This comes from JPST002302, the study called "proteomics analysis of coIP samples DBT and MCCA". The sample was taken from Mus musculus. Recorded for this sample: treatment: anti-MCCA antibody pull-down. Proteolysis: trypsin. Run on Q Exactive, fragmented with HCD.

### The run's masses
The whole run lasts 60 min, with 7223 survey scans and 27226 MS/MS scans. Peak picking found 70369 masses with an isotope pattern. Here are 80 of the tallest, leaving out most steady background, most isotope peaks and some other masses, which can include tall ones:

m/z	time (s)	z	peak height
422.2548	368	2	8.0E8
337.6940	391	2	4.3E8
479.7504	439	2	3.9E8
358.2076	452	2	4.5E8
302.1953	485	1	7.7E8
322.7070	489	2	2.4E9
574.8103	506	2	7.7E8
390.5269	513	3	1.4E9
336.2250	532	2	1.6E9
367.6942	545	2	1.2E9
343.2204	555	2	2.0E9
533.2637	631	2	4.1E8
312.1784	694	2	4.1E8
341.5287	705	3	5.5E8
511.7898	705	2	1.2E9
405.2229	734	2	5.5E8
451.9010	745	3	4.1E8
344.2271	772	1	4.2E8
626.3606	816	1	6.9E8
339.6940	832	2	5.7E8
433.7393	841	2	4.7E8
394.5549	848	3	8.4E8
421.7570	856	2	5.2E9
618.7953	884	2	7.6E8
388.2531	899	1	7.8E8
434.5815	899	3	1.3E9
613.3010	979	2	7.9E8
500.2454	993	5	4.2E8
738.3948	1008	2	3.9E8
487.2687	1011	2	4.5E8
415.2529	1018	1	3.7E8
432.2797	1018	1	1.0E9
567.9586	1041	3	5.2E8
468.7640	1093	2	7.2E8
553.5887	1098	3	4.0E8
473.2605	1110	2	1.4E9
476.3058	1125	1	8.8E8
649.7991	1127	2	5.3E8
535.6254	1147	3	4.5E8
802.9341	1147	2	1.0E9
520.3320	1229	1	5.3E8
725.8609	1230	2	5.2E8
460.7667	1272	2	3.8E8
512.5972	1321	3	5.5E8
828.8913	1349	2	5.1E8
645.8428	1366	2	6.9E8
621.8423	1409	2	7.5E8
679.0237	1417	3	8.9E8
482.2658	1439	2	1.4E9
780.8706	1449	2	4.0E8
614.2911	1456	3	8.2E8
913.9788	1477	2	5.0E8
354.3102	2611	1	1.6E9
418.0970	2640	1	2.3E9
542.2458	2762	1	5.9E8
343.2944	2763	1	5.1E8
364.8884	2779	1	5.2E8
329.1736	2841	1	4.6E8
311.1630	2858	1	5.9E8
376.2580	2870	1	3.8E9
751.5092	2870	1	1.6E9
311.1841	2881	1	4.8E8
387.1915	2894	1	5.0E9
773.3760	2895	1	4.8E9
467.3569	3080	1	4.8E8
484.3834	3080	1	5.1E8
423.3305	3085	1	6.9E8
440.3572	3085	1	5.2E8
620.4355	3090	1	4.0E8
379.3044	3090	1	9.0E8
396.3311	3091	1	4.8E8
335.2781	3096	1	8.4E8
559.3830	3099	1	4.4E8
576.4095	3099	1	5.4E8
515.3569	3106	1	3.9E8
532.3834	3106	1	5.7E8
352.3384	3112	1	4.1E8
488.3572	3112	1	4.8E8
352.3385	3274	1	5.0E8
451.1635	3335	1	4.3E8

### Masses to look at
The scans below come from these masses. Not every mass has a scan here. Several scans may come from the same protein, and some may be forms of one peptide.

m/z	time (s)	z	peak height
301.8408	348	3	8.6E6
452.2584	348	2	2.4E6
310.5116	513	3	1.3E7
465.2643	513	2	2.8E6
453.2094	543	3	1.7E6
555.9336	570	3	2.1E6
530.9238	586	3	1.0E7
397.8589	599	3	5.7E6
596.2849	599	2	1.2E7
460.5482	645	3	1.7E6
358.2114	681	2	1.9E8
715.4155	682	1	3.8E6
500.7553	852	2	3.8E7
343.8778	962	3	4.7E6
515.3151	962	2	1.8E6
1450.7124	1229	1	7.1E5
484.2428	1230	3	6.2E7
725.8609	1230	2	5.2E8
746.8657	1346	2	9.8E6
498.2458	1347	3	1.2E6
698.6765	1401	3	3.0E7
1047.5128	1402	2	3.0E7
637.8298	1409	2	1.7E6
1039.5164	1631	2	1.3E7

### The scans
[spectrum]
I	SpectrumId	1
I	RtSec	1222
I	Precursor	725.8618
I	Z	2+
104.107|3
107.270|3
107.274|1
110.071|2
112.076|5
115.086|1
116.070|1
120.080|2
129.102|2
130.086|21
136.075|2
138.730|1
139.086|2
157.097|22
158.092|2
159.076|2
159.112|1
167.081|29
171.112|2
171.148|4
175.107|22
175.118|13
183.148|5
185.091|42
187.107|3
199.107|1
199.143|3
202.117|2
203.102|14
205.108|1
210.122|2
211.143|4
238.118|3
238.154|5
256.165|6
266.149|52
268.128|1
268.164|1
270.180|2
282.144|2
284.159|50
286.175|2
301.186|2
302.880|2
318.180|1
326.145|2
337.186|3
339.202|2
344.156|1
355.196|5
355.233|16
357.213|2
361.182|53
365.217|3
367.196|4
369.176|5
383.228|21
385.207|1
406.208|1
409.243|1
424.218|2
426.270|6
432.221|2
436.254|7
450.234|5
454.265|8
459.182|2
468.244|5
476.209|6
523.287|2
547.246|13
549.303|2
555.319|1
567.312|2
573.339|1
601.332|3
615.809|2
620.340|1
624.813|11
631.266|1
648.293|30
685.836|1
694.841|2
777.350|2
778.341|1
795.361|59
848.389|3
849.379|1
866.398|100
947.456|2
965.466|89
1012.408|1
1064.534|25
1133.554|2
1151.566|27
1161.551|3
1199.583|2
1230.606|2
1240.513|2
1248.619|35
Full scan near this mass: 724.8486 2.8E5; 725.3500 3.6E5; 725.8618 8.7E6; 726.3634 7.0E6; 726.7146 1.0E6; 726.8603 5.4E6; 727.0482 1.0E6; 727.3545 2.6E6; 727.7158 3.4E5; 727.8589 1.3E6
Best candidate: TTPSVVAFTADGER (very high)
Source protein: Stress-70 protein, mitochondrial (Hspa9, P38647)
Peak annotations: 175.12 (y1); 361.18 (y3); 476.21 (y4); 547.25 (y5); 648.29 (y6); 795.36 (y7); 866.40 (y8); 965.47 (y9); 1064.53 (y10); 1151.57 (y11); 1248.62 (y12); 624.81 (y12 2+); 203.10 (b2); 158.09 (y1-NH3); 344.16 (y3-NH3); 459.18 (y4-NH3); 631.27 (y6-NH3); 777.35 (y7-H2O); 778.34 (y7-NH3); 848.39 (y8-H2O); 849.38 (y8-NH3); 947.46 (y9-H2O); 1133.55 (y11-H2O); 1230.61 (y12-H2O); 615.81 (y12-H2O 2+); 185.09 (b2-H2O); 282.14 (b3-H2O); 369.18 (b4-H2O); 468.24 (b5-H2O); 567.31 (b6-H2O); 175.11 (a2); 159.11 (internal-SV-CO); 171.11 (internal-VA); 171.15 (internal-VV-CO); 187.11 (internal-SV); 199.11 (internal-TP); 199.14 (internal-VV); 266.15 (internal-PSV-H2O); 268.16 (internal-SVV-H2O); 270.18 (internal-VVA); 284.16 (internal-PSV); 286.18 (internal-SVV); 318.18 (internal-VAF); 357.21 (internal-SVVA); 383.23 (internal-PSVV); 385.21 (internal-TPSV); 454.27 (internal-PSVVA); 601.33 (internal-PSVVAF); 120.08 (imm. F)

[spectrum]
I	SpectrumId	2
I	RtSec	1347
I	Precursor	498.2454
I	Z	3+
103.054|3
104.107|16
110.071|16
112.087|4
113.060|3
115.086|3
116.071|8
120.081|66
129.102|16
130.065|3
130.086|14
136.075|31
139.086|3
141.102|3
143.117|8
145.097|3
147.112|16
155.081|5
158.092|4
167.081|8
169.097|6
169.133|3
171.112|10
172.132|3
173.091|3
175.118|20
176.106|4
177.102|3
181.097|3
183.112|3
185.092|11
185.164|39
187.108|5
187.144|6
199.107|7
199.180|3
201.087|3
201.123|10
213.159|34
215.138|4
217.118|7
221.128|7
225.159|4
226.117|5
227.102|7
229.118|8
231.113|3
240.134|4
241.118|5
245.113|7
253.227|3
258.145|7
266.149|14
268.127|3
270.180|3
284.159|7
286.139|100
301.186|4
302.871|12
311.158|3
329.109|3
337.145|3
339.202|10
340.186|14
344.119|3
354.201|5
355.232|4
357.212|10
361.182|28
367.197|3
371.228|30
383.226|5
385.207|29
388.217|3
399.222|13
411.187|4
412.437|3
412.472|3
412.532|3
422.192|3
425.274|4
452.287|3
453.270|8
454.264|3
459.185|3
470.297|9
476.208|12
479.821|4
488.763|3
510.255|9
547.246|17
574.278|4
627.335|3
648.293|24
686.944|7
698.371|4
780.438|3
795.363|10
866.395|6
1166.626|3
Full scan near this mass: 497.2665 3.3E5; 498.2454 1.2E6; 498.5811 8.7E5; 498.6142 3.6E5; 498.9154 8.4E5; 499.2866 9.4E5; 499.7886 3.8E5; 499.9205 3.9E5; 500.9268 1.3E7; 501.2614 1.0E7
Compared with scan 1, the neutral mass is about 42.01 Da heavier. Recurring here: scan 1's y1, y3, y4, y5, y6, y7 and y8. Moved by the same mass: that scan's b2 to 245.11.
Best candidate: (ac)-TTPSVVAFTADGER (high)
Source protein: Stress-70 protein, mitochondrial (Hspa9, P38647)
Peak annotations: 175.12 (y1); 361.18 (y3); 181.10 (y3 2+); 476.21 (y4); 547.25 (y5); 648.29 (y6); 795.36 (y7); 866.40 (y8); 245.11 (b2); 627.34 (b6); 698.37 (b7); 158.09 (y1-NH3); 459.19 (y4-NH3); 227.10 (b2-H2O); 411.19 (b4-H2O); 510.26 (b5-H2O); 116.07 (a1); 217.12 (a2); 266.15 (internal-PSV-H2O); 268.13 (internal-TPS-H2O); 270.18 (internal-VVA); 284.16 (internal-PSV); 286.14 (internal-TPS); 357.21 (internal-SVVA); 383.23 (internal-PSVV); 385.21 (internal-TPSV); 454.26 (internal-PSVVA); 112.09 (imm. R-NH3); 120.08 (imm. F)

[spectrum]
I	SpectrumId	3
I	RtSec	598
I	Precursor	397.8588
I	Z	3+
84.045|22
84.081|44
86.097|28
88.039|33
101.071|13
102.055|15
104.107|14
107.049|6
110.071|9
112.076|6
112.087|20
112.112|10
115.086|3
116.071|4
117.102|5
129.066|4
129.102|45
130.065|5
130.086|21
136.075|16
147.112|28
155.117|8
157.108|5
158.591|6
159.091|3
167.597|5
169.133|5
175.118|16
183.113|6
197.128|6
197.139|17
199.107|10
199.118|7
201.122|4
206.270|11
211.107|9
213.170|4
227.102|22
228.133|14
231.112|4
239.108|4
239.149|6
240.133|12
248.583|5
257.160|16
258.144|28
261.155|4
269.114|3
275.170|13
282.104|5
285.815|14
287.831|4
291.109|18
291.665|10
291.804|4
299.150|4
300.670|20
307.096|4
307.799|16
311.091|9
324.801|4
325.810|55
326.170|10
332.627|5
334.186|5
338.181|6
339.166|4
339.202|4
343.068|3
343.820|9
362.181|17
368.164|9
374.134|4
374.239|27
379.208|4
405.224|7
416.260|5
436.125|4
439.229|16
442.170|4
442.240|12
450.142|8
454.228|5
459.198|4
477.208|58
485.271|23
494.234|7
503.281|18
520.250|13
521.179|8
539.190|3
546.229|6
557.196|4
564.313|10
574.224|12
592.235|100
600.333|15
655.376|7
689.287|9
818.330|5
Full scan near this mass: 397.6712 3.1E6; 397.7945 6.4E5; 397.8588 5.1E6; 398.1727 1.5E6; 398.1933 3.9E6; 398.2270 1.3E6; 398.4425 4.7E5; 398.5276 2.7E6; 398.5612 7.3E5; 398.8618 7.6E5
Best candidate: (ac)-RYDDPEVQK (high)
Source protein: Stress-70 protein, mitochondrial (Hspa9, P38647)
Peak annotations: 147.11 (y1); 275.17 (y2); 374.24 (y3); 503.28 (y4); 600.33 (y5); 300.67 (y5 2+); 199.12 (b1); 362.18 (b2); 477.21 (b3); 239.11 (b3 2+); 592.24 (b4); 689.29 (b5); 818.33 (b6); 459.20 (b7 2+); 129.10 (y1-H2O); 130.09 (y1-NH3); 257.16 (y2-H2O); 258.14 (y2-NH3); 485.27 (y4-H2O); 291.67 (y5-H2O 2+); 574.22 (b4-H2O); 334.19 (a2); 326.17 (internal-PEV); 454.23 (internal-PEVQ); 84.05 (imm. E-H2O); 84.08 (imm. K-NH3); 88.04 (imm. D); 101.07 (imm. Q); 102.06 (imm. E); 112.09 (imm. R-NH3); 136.08 (imm. Y)

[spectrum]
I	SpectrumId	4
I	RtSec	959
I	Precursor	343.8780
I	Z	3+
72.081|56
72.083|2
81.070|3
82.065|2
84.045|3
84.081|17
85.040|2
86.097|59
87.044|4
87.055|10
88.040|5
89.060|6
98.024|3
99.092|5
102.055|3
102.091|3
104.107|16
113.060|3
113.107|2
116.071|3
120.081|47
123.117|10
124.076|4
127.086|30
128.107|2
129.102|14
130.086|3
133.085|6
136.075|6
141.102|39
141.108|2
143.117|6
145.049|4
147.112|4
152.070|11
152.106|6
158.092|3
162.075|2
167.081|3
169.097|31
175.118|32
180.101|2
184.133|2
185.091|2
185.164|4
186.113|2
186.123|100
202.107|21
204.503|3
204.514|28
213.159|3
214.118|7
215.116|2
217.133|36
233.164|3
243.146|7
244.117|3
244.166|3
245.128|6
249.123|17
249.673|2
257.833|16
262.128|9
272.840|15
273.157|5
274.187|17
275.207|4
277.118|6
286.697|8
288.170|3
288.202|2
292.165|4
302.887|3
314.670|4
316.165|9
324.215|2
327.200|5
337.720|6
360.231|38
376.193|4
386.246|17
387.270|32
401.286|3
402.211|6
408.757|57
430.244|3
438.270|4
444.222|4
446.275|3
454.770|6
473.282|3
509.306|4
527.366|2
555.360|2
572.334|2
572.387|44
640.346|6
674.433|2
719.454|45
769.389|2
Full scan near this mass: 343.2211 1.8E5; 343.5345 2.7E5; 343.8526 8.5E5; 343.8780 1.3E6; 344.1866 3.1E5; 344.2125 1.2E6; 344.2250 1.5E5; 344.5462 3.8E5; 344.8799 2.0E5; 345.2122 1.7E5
Best candidate: NVPFK(cam)IVR (high)
Source protein: Stress-70 protein, mitochondrial (Hspa9, P38647)
Peak annotations: 175.12 (y1); 274.19 (y2); 387.27 (y3); 572.39 (y4); 286.70 (y4 2+); 719.45 (y5); 360.23 (y5 2+); 408.76 (y6 2+); 272.84 (y6 3+); 214.12 (b2); 158.09 (y1-NH3); 555.36 (y4-NH3); 87.06 (a1); 186.12 (a2); 185.16 (internal-IV-CO); 213.16 (internal-IV); 217.13 (internal-PF-CO); 245.13 (internal-PF); 430.24 (internal-PFK(cam)); 446.28 (internal-FK(cam)I); 72.08 (imm. V); 86.10 (imm. L/I); 120.08 (imm. F)

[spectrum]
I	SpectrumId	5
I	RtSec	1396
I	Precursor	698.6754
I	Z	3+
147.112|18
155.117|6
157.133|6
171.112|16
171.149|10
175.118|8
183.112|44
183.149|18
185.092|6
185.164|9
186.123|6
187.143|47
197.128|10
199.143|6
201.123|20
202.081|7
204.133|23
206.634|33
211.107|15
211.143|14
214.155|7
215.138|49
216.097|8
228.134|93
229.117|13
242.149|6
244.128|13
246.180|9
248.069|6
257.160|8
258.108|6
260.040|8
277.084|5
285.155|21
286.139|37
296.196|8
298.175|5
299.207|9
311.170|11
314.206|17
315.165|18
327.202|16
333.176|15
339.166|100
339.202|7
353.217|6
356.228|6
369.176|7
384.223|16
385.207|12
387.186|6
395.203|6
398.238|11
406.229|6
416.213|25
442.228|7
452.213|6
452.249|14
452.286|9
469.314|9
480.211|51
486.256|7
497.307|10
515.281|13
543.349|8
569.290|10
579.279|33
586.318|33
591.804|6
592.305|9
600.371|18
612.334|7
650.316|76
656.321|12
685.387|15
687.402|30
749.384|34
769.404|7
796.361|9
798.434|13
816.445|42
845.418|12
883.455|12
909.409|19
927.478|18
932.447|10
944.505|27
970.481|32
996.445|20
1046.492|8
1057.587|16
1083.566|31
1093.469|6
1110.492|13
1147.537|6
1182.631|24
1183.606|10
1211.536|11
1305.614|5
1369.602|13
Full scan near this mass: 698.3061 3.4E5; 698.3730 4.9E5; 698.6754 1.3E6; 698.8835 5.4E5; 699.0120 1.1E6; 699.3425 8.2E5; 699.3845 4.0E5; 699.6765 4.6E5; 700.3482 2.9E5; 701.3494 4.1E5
Best candidate: GAVVGIDLGTTNSC(cam)VAVM(ox)EGK (very high)
Source protein: Stress-70 protein, mitochondrial (Hspa9, P38647)
Peak annotations: 147.11 (y1); 204.13 (y2); 333.18 (y3); 480.21 (y4); 579.28 (y5); 650.32 (y6); 749.38 (y7); 909.41 (y8); 996.45 (y9); 1110.49 (y10); 1211.54 (y11); 1369.60 (y13); 228.13 (b3); 327.20 (b4); 384.22 (b5); 497.31 (b6); 612.33 (b7); 186.12 (y2-H2O); 315.17 (y3-H2O); 416.21 (y4-CH4SO); 515.28 (y5-CH4SO); 586.32 (y6-CH4SO); 685.39 (y7-CH4SO); 845.42 (y8-CH4SO); 932.45 (y9-CH4SO); 1046.49 (y10-CH4SO); 1093.47 (y10-NH3); 1147.54 (y11-CH4SO); 1305.61 (y13-CH4SO); 299.21 (a4); 356.23 (a5); 469.31 (a6); 286.14 (internal-GID); 385.21 (internal-VGID); 387.19 (internal-DLGT)

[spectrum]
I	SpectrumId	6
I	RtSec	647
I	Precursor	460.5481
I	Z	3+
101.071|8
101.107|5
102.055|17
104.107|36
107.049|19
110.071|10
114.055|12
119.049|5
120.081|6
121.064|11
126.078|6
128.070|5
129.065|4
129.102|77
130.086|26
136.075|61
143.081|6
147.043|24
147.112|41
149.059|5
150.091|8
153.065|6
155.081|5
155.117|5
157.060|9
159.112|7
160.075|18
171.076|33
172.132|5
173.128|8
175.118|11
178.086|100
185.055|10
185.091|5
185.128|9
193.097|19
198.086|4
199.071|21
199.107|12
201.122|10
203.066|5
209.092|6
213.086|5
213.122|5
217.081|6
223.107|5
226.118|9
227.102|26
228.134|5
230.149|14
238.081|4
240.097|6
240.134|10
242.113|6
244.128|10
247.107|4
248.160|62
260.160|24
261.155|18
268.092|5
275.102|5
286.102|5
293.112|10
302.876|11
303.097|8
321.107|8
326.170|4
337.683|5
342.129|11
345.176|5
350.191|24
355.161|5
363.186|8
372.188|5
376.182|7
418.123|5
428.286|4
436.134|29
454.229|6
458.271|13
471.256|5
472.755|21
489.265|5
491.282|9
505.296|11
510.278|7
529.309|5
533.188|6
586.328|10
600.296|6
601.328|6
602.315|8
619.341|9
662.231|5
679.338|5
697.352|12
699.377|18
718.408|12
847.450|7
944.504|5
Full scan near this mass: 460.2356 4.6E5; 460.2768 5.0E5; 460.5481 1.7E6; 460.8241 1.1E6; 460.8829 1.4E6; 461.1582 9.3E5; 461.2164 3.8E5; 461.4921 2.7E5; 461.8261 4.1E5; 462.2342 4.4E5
Best candidate: (ac)-YDDPEVQKDTK (moderate)
Source protein: Stress-70 protein, mitochondrial (Hspa9, P38647), if the peptide is right
Peak annotations: 147.11 (y1); 248.16 (y2); 363.19 (y3); 491.28 (y4); 619.34 (y5); 718.41 (y6); 847.45 (y7); 944.50 (y8); 472.76 (y8 2+); 321.11 (b2); 436.13 (b3); 533.19 (b4); 662.23 (b5); 129.10 (y1-H2O); 130.09 (y1-NH3); 230.15 (y2-H2O); 345.18 (y3-H2O); 601.33 (y5-H2O); 602.32 (y5-NH3); 303.10 (b2-H2O); 418.12 (b3-H2O); 178.09 (a1); 293.11 (a2); 326.17 (internal-PEV); 342.13 (internal-DPE); 372.19 (internal-QKD); 454.23 (internal-PEVQ); 471.26 (internal-VQKD); 697.35 (internal-PEVQKD); 101.07 (imm. Q); 101.11 (imm. K); 102.06 (imm. E); 136.08 (imm. Y)

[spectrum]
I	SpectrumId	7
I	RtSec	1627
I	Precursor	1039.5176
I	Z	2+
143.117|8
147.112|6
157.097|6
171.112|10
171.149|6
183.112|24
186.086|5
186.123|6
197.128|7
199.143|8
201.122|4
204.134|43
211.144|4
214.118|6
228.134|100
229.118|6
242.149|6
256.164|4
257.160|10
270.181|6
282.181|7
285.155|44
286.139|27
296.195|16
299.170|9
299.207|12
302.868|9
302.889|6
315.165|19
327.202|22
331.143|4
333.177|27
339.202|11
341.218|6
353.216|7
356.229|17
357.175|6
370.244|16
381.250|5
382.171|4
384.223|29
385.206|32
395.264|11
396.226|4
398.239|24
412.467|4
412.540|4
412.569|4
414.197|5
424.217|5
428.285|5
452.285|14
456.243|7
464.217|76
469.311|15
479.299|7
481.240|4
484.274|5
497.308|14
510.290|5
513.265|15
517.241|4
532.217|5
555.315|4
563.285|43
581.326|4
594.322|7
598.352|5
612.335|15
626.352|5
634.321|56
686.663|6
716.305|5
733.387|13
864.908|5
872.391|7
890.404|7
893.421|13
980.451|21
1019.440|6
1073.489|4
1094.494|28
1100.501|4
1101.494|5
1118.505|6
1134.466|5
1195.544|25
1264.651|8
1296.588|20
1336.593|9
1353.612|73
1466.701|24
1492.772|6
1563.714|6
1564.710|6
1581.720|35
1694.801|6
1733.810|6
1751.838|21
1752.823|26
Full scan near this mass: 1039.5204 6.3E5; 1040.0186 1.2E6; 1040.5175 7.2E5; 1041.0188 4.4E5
Relative to scan 5, the neutral mass is about 15.98 Da lighter. The peaks in common include scan 5's b3, b4, b5, b6, b7, y1, y2 and y3. Moved by the same mass: that scan's y4 to 464.22, y5 to 563.29, y6 to 634.32, y7 to 733.39, y8 to 893.42.
Best candidate: GAVVGIDLGTTNSC(cam)VAVMEGK (very high)
Source protein: Stress-70 protein, mitochondrial (Hspa9, P38647)
Peak annotations: 147.11 (y1); 204.13 (y2); 333.18 (y3); 464.22 (y4); 563.29 (y5); 634.32 (y6); 733.39 (y7); 893.42 (y8); 980.45 (y9); 1094.49 (y10); 1195.54 (y11); 1296.59 (y12); 1353.61 (y13); 1466.70 (y14); 1581.72 (y15); 1694.80 (y16); 1751.84 (y17); 228.13 (b3); 327.20 (b4); 384.22 (b5); 497.31 (b6); 612.34 (b7); 186.12 (y2-H2O); 315.17 (y3-H2O); 1336.59 (y13-NH3); 1563.71 (y15-H2O); 1733.81 (y17-H2O); 479.30 (b6-H2O); 594.32 (b7-H2O); 299.21 (a4); 356.23 (a5); 469.31 (a6); 143.12 (internal-AV-CO); 157.10 (internal-VG); 171.11 (internal-AV); 171.15 (internal-VV-CO); 199.14 (internal-VV); 201.12 (internal-ID-CO); 229.12 (internal-ID); 256.16 (internal-VVG); 270.18 (internal-AVV); 286.14 (internal-GID); 331.14 (internal-C(cam)VA); 385.21 (internal-VGID); 1564.71 (y15-H2O 13C)

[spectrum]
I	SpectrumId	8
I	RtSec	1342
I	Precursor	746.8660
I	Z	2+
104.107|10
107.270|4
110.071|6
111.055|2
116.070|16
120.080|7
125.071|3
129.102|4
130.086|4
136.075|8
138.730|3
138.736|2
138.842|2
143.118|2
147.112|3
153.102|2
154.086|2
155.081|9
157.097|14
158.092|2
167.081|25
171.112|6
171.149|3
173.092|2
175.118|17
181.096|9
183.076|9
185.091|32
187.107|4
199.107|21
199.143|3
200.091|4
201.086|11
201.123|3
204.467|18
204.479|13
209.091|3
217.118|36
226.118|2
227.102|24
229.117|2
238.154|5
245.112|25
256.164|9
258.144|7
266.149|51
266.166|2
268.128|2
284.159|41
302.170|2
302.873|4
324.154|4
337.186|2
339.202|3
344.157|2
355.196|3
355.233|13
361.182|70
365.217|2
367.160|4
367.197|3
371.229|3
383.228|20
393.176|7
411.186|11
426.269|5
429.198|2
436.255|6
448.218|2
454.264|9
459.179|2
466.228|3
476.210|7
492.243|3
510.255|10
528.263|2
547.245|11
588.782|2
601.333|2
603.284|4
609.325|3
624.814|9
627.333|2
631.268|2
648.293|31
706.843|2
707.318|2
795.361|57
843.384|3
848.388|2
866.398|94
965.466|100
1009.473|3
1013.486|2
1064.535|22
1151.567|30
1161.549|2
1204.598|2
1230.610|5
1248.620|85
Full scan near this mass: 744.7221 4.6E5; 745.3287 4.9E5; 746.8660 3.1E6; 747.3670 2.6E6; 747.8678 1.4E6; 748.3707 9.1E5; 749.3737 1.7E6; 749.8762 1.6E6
The same neutral mass as scan 2, in a different charge state and at about the same time. Recurring here: that scan's b6, y1, y3, y4, y5, y6, y7 and y8.
Best candidate: (ac)-TTPSVVAFTADGER (moderate)
Source protein: Stress-70 protein, mitochondrial (Hspa9, P38647), if the peptide is right
Peak annotations: 175.12 (y1); 361.18 (y3); 476.21 (y4); 547.25 (y5); 648.29 (y6); 795.36 (y7); 866.40 (y8); 965.47 (y9); 1064.54 (y10); 1151.57 (y11); 1248.62 (y12); 624.81 (y12 2+); 245.11 (b2); 429.20 (b4); 528.26 (b5); 627.33 (b6); 158.09 (y1-NH3); 344.16 (y3-NH3); 459.18 (y4-NH3); 631.27 (y6-NH3); 848.39 (y8-H2O); 1230.61 (y12-H2O); 227.10 (b2-H2O); 324.15 (b3-H2O); 411.19 (b4-H2O); 510.26 (b5-H2O); 609.33 (b6-H2O); 116.07 (a1); 217.12 (a2); 143.12 (internal-VA-CO); 155.08 (internal-TA-H2O); 157.10 (internal-PS-CO); 167.08 (internal-PS-H2O); 171.11 (internal-VA); 171.15 (internal-VV-CO); 173.09 (internal-TA); 181.10 (internal-TP-H2O); 185.09 (internal-PS); 187.11 (internal-SV); 199.11 (internal-TP); 199.14 (internal-VV); 266.15 (internal-PSV-H2O); 284.16 (internal-PSV); 383.23 (internal-PSVV); 454.26 (internal-PSVVA); 601.33 (internal-PSVVAF); 120.08 (imm. F)

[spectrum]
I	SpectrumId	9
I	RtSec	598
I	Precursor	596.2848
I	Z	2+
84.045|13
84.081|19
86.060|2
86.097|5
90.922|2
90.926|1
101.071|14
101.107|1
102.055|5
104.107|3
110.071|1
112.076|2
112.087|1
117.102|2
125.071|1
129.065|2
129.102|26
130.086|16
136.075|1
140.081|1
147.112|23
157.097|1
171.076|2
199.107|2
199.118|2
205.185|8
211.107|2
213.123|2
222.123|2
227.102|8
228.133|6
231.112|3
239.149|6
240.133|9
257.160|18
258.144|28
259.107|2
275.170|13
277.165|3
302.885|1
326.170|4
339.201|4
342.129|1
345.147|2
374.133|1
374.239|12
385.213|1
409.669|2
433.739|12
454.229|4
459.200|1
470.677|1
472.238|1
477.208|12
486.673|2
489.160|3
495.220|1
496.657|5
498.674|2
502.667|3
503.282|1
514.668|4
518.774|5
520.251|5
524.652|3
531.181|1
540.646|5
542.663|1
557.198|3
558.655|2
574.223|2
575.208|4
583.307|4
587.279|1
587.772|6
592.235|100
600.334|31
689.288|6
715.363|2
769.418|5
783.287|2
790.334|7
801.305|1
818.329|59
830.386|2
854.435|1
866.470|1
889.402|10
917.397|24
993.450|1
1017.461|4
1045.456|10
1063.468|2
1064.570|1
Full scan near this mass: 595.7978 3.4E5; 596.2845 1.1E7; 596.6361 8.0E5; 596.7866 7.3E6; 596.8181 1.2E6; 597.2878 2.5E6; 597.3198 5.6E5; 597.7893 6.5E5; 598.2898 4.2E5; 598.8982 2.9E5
The same neutral mass as scan 3, at another charge and at about the same time. The peaks in common include that scan's b5, b6, b7 2+, y1, y2, y3, y4 and y5.
Best candidate: (ac)-RYDDPEVQK (high)
Source protein: Stress-70 protein, mitochondrial (Hspa9, P38647)
Peak annotations: 147.11 (y1); 275.17 (y2); 374.24 (y3); 503.28 (y4); 600.33 (y5); 715.36 (y6); 830.39 (y7); 993.45 (y8); 199.12 (b1); 477.21 (b3); 592.24 (b4); 689.29 (b5); 345.15 (b5 2+); 818.33 (b6); 409.67 (b6 2+); 917.40 (b7); 459.20 (b7 2+); 1045.46 (b8); 129.10 (y1-H2O); 130.09 (y1-NH3); 257.16 (y2-H2O); 258.14 (y2-NH3); 583.31 (y5-NH3); 574.22 (b4-H2O); 575.21 (b4-NH3); 801.31 (b6-NH3); 790.33 (a6); 889.40 (a7); 1017.46 (a8); 587.28 (p-H2O 2+); 587.77 (p-NH3 2+); 199.11 (internal-PE-CO); 227.10 (internal-PE); 228.13 (internal-VQ); 326.17 (internal-PEV); 342.13 (internal-DPE); 454.23 (internal-PEVQ); 84.05 (imm. E-H2O); 84.08 (imm. K-NH3); 101.07 (imm. Q); 101.11 (imm. K); 102.06 (imm. E); 112.09 (imm. R-NH3); 136.08 (imm. Y)

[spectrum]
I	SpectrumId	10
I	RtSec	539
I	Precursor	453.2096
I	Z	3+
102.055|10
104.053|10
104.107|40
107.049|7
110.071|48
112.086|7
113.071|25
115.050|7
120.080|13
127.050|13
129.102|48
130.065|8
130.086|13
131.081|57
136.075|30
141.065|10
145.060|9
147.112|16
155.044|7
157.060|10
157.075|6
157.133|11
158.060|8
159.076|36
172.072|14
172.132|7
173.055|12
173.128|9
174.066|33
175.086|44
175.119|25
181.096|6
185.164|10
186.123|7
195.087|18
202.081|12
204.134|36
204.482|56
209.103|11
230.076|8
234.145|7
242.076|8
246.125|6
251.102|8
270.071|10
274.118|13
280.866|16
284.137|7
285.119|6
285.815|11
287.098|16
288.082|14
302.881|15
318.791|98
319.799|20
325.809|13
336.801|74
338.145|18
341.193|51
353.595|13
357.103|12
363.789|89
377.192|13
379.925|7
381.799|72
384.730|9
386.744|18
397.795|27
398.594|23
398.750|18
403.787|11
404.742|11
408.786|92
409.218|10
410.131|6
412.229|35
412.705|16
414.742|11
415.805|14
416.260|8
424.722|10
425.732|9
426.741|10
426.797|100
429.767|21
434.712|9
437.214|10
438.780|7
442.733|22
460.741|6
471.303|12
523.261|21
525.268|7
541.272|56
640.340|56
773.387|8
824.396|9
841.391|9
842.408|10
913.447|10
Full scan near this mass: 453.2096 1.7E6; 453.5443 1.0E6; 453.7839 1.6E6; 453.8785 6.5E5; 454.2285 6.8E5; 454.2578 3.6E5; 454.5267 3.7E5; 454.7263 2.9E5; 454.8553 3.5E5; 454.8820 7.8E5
Best candidate: ASNGDAW(ox)VEAHGK (high)
Source protein: Stress-70 protein, mitochondrial (Hspa9, P38647)
Peak annotations: 147.11 (y1); 204.13 (y2); 341.19 (y3); 412.23 (y4); 541.27 (y5); 640.34 (y6); 842.41 (y7); 913.45 (y8); 159.08 (b2); 129.10 (y1-H2O); 130.09 (y1-NH3); 186.12 (y2-H2O); 523.26 (y5-H2O); 824.40 (y7-H2O); 412.71 (y7-H2O 2+); 141.07 (b2-H2O); 131.08 (a2); 287.10 (internal-NGD); 338.15 (internal-EAH); 437.21 (internal-VEAH); 102.06 (imm. E); 110.07 (imm. H)

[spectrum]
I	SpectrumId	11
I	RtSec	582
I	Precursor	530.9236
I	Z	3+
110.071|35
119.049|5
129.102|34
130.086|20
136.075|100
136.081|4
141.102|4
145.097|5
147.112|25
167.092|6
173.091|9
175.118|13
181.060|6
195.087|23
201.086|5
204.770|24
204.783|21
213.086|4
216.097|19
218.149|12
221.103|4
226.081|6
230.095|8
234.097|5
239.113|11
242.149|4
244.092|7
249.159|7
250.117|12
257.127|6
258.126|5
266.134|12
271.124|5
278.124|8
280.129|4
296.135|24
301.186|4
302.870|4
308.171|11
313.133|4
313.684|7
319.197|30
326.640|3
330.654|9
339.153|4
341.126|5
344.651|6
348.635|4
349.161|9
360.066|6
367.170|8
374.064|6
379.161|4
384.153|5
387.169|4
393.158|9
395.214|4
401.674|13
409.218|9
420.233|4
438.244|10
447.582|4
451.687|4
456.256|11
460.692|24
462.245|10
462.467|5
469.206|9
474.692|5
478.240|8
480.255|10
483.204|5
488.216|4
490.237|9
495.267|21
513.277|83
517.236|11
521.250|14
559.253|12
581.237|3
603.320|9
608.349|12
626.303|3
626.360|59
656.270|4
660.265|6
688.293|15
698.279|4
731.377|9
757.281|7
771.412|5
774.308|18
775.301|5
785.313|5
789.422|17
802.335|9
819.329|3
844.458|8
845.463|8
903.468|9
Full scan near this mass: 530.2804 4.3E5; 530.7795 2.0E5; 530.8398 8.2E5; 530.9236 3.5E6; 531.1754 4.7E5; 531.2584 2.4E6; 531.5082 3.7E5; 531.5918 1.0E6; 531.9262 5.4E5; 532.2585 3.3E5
Best candidate: M(ox)KE(-h2o)TAENYLGHTAK (low) or M(ox)KET(-h2o)AENYLGHTAK (very low) or M(ox)KETAE(-h2o)NYLGHTAK (very low)
Same sequence; the site is what is uncertain.
Source protein: Stress-70 protein, mitochondrial (Hspa9, P38647)
Peak annotations (top candidate): 147.11 (y1); 218.15 (y2); 319.20 (y3); 456.26 (y4); 513.28 (y5); 626.36 (y6); 313.68 (y6 2+); 789.42 (y7); 395.21 (y7 2+); 903.47 (y8); 387.17 (b3); 488.22 (b4); 559.25 (b5); 280.13 (b5 2+); 688.29 (b6); 344.65 (b6 2+); 802.34 (b7); 401.67 (b7 2+); 483.20 (b8 2+); 129.10 (y1-H2O); 130.09 (y1-NH3); 301.19 (y3-H2O); 438.24 (y4-H2O); 495.27 (y5-H2O); 608.35 (y6-H2O); 771.41 (y7-H2O); 258.13 (b2-H2O); 271.12 (b5-H2O 2+); 785.31 (b7-NH3); 393.16 (b7-NH3 2+); 474.69 (b8-NH3 2+); 145.10 (internal-TA-CO); 167.09 (internal-GH-CO); 173.09 (internal-TA); 195.09 (internal-GH); 201.09 (internal-AE); 213.09 (internal-E(-h2o)T); 216.10 (internal-EN-CO); 221.10 (internal-HT-H2O); 226.08 (internal-EN-H2O); 239.11 (internal-HT); 244.09 (internal-EN); 278.12 (internal-GHT-H2O); 296.14 (internal-GHT); 308.17 (internal-LGH); 367.17 (internal-GHTA); 409.22 (internal-LGHT); 110.07 (imm. H); 136.08 (imm. Y)

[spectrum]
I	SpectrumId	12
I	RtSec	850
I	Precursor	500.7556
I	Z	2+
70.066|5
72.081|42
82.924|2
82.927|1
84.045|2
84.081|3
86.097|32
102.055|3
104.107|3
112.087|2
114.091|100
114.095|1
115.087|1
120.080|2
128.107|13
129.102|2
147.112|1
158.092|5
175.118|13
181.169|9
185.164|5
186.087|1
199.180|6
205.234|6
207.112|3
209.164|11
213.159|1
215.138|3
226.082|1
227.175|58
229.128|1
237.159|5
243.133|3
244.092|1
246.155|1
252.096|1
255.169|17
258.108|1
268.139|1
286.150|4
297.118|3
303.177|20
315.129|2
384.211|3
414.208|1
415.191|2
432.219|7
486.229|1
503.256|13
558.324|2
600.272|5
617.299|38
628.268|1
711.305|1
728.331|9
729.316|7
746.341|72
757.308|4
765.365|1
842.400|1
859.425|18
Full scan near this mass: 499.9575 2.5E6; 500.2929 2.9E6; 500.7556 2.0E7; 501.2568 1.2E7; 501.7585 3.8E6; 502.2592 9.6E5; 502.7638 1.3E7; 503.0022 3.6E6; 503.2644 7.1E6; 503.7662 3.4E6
Best candidate: (ac)-VLENAEGAR (high)
Source protein: Stress-70 protein, mitochondrial (Hspa9, P38647)
Peak annotations: 175.12 (y1); 246.16 (y2); 303.18 (y3); 432.22 (y4); 503.26 (y5); 617.30 (y6); 746.34 (y7); 859.43 (y8); 255.17 (b2); 384.21 (b3); 158.09 (y1-NH3); 229.13 (y2-NH3); 286.15 (y3-NH3); 414.21 (y4-H2O); 415.19 (y4-NH3); 486.23 (y5-NH3); 600.27 (y6-NH3); 728.33 (y7-H2O); 729.32 (y7-NH3); 842.40 (y8-NH3); 237.16 (b2-H2O); 114.09 (a1); 227.18 (a2); 186.09 (internal-NA); 215.14 (internal-LE-CO); 226.08 (internal-EN-H2O); 243.13 (internal-LE); 244.09 (internal-EN); 258.11 (internal-AEG); 297.12 (internal-ENA-H2O); 315.13 (internal-ENA); 72.08 (imm. V); 84.05 (imm. E-H2O); 86.10 (imm. L/I); 102.06 (imm. E); 112.09 (imm. R-NH3)

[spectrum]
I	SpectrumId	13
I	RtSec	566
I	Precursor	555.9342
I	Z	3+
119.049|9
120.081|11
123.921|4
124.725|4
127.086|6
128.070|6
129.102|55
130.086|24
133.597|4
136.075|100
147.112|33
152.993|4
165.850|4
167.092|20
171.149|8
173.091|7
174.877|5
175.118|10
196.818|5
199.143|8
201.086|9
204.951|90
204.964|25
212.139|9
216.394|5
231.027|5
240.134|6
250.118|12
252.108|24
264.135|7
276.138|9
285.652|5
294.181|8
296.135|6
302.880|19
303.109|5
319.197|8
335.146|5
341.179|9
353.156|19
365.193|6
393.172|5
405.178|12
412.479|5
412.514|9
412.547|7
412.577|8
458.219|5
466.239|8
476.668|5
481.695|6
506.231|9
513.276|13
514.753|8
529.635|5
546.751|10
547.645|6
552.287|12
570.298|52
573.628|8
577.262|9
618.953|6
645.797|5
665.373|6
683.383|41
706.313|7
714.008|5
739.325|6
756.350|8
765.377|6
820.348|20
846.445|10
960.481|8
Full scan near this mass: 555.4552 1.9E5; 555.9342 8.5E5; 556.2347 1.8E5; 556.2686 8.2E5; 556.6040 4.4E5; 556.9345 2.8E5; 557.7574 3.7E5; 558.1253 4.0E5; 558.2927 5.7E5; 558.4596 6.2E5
Best candidate: M(ox)KETAENYLGH(cam)TAK (moderate)
Source protein: Stress-70 protein, mitochondrial (Hspa9, P38647), if the peptide is right
Peak annotations: 147.11 (y1); 319.20 (y3); 513.28 (y4); 570.30 (y5); 285.65 (y5 2+); 683.38 (y6); 846.45 (y7); 960.48 (y8); 276.14 (b2); 405.18 (b3); 506.23 (b4); 577.26 (b5); 706.31 (b6); 820.35 (b7); 129.10 (y1-H2O); 130.09 (y1-NH3); 552.29 (y5-H2O); 665.37 (y6-H2O); 212.14 (b2-CH4SO); 341.18 (b3-CH4SO); 756.35 (b7-CH4SO); 173.09 (internal-TA); 201.09 (internal-AE); 252.11 (internal-GH(cam)); 296.14 (internal-H(cam)T); 335.15 (internal-GH(cam)T-H2O); 353.16 (internal-GH(cam)T); 365.19 (internal-LGH(cam)); 466.24 (internal-LGH(cam)T); 136.08 (imm. Y)

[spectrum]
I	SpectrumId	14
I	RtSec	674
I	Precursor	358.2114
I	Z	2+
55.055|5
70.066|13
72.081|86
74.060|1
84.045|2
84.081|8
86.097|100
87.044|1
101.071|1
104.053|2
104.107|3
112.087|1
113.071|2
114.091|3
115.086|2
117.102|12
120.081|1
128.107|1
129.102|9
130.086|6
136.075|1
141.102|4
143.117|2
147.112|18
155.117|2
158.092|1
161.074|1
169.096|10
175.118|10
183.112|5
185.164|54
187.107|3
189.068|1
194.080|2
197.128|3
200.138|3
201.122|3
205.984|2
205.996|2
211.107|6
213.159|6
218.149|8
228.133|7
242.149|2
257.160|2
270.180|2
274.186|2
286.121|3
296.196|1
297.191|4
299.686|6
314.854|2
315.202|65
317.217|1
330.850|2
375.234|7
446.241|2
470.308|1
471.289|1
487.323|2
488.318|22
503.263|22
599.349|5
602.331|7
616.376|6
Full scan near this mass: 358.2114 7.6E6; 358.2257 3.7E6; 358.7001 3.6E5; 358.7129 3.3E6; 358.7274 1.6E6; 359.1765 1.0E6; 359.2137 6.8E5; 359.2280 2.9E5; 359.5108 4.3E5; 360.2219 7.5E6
Best candidate: LVGMPAK (very high)
Source protein: Stress-70 protein, mitochondrial (Hspa9, P38647)
Peak annotations: 147.11 (y1); 218.15 (y2); 315.20 (y3); 446.24 (y4); 503.26 (y5); 602.33 (y6); 213.16 (b2); 270.18 (b3); 129.10 (y1-H2O); 130.09 (y1-NH3); 200.14 (y2-H2O); 201.12 (y2-NH3); 297.19 (y3-H2O); 185.16 (a2); 141.10 (internal-PA-CO); 161.07 (internal-GM-CO); 169.10 (internal-PA); 189.07 (internal-GM); 286.12 (internal-GMP); 70.07 (imm. P); 72.08 (imm. V); 84.08 (imm. K-NH3); 86.10 (imm. L/I); 104.05 (imm. M)

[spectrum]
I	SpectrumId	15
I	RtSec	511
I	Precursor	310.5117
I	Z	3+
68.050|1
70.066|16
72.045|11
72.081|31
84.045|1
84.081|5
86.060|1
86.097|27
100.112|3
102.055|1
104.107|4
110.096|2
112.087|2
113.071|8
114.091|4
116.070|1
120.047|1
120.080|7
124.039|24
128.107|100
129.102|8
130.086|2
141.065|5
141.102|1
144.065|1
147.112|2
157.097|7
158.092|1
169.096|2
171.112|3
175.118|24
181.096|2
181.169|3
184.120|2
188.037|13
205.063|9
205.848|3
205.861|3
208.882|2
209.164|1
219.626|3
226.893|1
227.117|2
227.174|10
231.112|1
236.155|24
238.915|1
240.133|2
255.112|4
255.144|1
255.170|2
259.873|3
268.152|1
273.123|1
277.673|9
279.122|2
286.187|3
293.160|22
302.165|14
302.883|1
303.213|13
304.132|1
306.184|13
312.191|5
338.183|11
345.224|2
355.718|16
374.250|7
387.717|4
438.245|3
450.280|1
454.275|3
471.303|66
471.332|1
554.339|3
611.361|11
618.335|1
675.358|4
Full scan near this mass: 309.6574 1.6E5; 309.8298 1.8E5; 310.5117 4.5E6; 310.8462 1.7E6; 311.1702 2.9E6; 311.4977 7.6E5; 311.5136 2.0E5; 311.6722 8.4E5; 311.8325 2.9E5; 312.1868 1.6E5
Best candidate: (ac)-LVGM(ox)PAKR (high)
Source protein: Stress-70 protein, mitochondrial (Hspa9, P38647)
Peak annotations: 175.12 (y1); 303.21 (y2); 374.25 (y3); 471.30 (y4); 236.16 (y4 2+); 618.34 (y5); 675.36 (y6); 338.18 (y6 2+); 387.72 (y7 2+); 255.17 (b2); 312.19 (b3); 158.09 (y1-NH3); 286.19 (y2-NH3); 454.28 (y4-NH3); 554.34 (y5-CH4SO); 611.36 (y6-CH4SO); 306.18 (y6-CH4SO 2+); 355.72 (y7-CH4SO 2+); 128.11 (a1); 227.17 (a2); 129.10 (internal-VG-CO); 141.10 (internal-PA-CO); 157.10 (internal-VG); 169.10 (internal-PA); 205.06 (internal-GM(ox)); 304.13 (internal-VGM(ox)); 70.07 (imm. P); 72.08 (imm. V); 84.08 (imm. K-NH3); 86.10 (imm. L/I); 112.09 (imm. R-NH3)

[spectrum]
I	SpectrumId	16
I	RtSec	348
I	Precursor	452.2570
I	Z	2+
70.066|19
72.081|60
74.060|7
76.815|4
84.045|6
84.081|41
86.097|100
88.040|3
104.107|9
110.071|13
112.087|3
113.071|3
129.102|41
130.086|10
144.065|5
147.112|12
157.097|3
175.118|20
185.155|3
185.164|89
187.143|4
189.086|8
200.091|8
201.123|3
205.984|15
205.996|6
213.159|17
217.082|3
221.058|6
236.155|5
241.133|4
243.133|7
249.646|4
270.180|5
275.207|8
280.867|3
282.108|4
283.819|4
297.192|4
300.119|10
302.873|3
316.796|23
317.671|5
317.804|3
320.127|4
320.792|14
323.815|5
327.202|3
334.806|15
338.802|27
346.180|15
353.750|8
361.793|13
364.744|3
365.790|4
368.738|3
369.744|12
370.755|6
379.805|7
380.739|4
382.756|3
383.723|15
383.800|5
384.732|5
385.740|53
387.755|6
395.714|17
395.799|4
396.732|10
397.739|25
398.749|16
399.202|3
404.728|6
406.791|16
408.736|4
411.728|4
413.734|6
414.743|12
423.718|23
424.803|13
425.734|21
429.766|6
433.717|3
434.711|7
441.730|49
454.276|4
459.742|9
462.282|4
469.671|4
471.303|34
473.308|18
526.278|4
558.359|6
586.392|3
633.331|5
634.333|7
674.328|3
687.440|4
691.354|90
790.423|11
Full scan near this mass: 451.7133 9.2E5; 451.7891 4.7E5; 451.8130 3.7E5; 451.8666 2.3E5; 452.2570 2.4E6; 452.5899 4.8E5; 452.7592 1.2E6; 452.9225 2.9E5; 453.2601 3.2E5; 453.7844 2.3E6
Compared with scan 14, this peptide measures about 188.09 Da heavier. The peaks in common include that scan's b2 and b3. Moved by the same mass: scan 14's y4 to 634.33 (y5 here), y5 to 691.35 (y6 here), y6 to 790.42 (y7 here).
Best candidate: LVGM(diox)PAKR (high)
Source protein: Stress-70 protein, mitochondrial (Hspa9, P38647)
Peak annotations: 175.12 (y1); 471.30 (y4); 236.16 (y4 2+); 634.33 (y5); 317.67 (y5 2+); 691.35 (y6); 346.18 (y6 2+); 790.42 (y7); 395.71 (y7 2+); 213.16 (b2); 270.18 (b3); 454.28 (y4-NH3); 674.33 (y6-NH3); 185.16 (a2); 297.19 (internal-PAK); 320.13 (internal-VGM(diox)); 70.07 (imm. P); 72.08 (imm. V); 84.08 (imm. K-NH3); 86.10 (imm. L/I); 112.09 (imm. R-NH3)

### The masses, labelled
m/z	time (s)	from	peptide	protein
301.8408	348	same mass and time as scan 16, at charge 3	LVGM(diox)PAKR	Hspa9
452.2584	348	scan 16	LVGM(diox)PAKR	Hspa9
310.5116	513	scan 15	(ac)-LVGM(ox)PAKR	Hspa9
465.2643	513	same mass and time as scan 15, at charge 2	(ac)-LVGM(ox)PAKR	Hspa9
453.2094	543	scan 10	ASNGDAW(ox)VEAHGK	Hspa9
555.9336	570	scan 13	M(ox)KETAENYLGH(cam)TAK (uncertain)	Hspa9, if the peptide is right
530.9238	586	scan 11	M(ox)KE(-h2o)TAENYLGHTAK (site uncertain)	Hspa9
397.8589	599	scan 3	(ac)-RYDDPEVQK	Hspa9
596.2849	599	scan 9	(ac)-RYDDPEVQK	Hspa9
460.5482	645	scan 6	(ac)-YDDPEVQKDTK (uncertain)	Hspa9, if the peptide is right
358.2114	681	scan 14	LVGMPAK	Hspa9
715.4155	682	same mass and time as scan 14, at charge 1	LVGMPAK	Hspa9
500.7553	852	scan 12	(ac)-VLENAEGAR	Hspa9
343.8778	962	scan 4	NVPFK(cam)IVR	Hspa9
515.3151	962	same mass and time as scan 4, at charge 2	NVPFK(cam)IVR	Hspa9
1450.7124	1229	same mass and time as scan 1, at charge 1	TTPSVVAFTADGER	Hspa9
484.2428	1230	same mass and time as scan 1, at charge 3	TTPSVVAFTADGER	Hspa9
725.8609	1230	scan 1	TTPSVVAFTADGER	Hspa9
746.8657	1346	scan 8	(ac)-TTPSVVAFTADGER (uncertain)	Hspa9, if the peptide is right
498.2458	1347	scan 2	(ac)-TTPSVVAFTADGER	Hspa9
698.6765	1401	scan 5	GAVVGIDLGTTNSC(cam)VAVM(ox)EGK	Hspa9
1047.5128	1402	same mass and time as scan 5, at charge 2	GAVVGIDLGTTNSC(cam)VAVM(ox)EGK	Hspa9
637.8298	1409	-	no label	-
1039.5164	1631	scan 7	GAVVGIDLGTTNSC(cam)VAVMEGK	Hspa9

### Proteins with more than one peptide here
- Scans 1, 2, 3, 4, 5, 7, 9, 10, 11, 12, 14, 15 and 16: 9 peptides of Stress-70 protein, mitochondrial (Hspa9, P38647). These scans cover residues 53-73, 77-107, 127-135, 139-159 and 174-187 of its 679 residues. Scans 6, 8 and 13 may belong here too.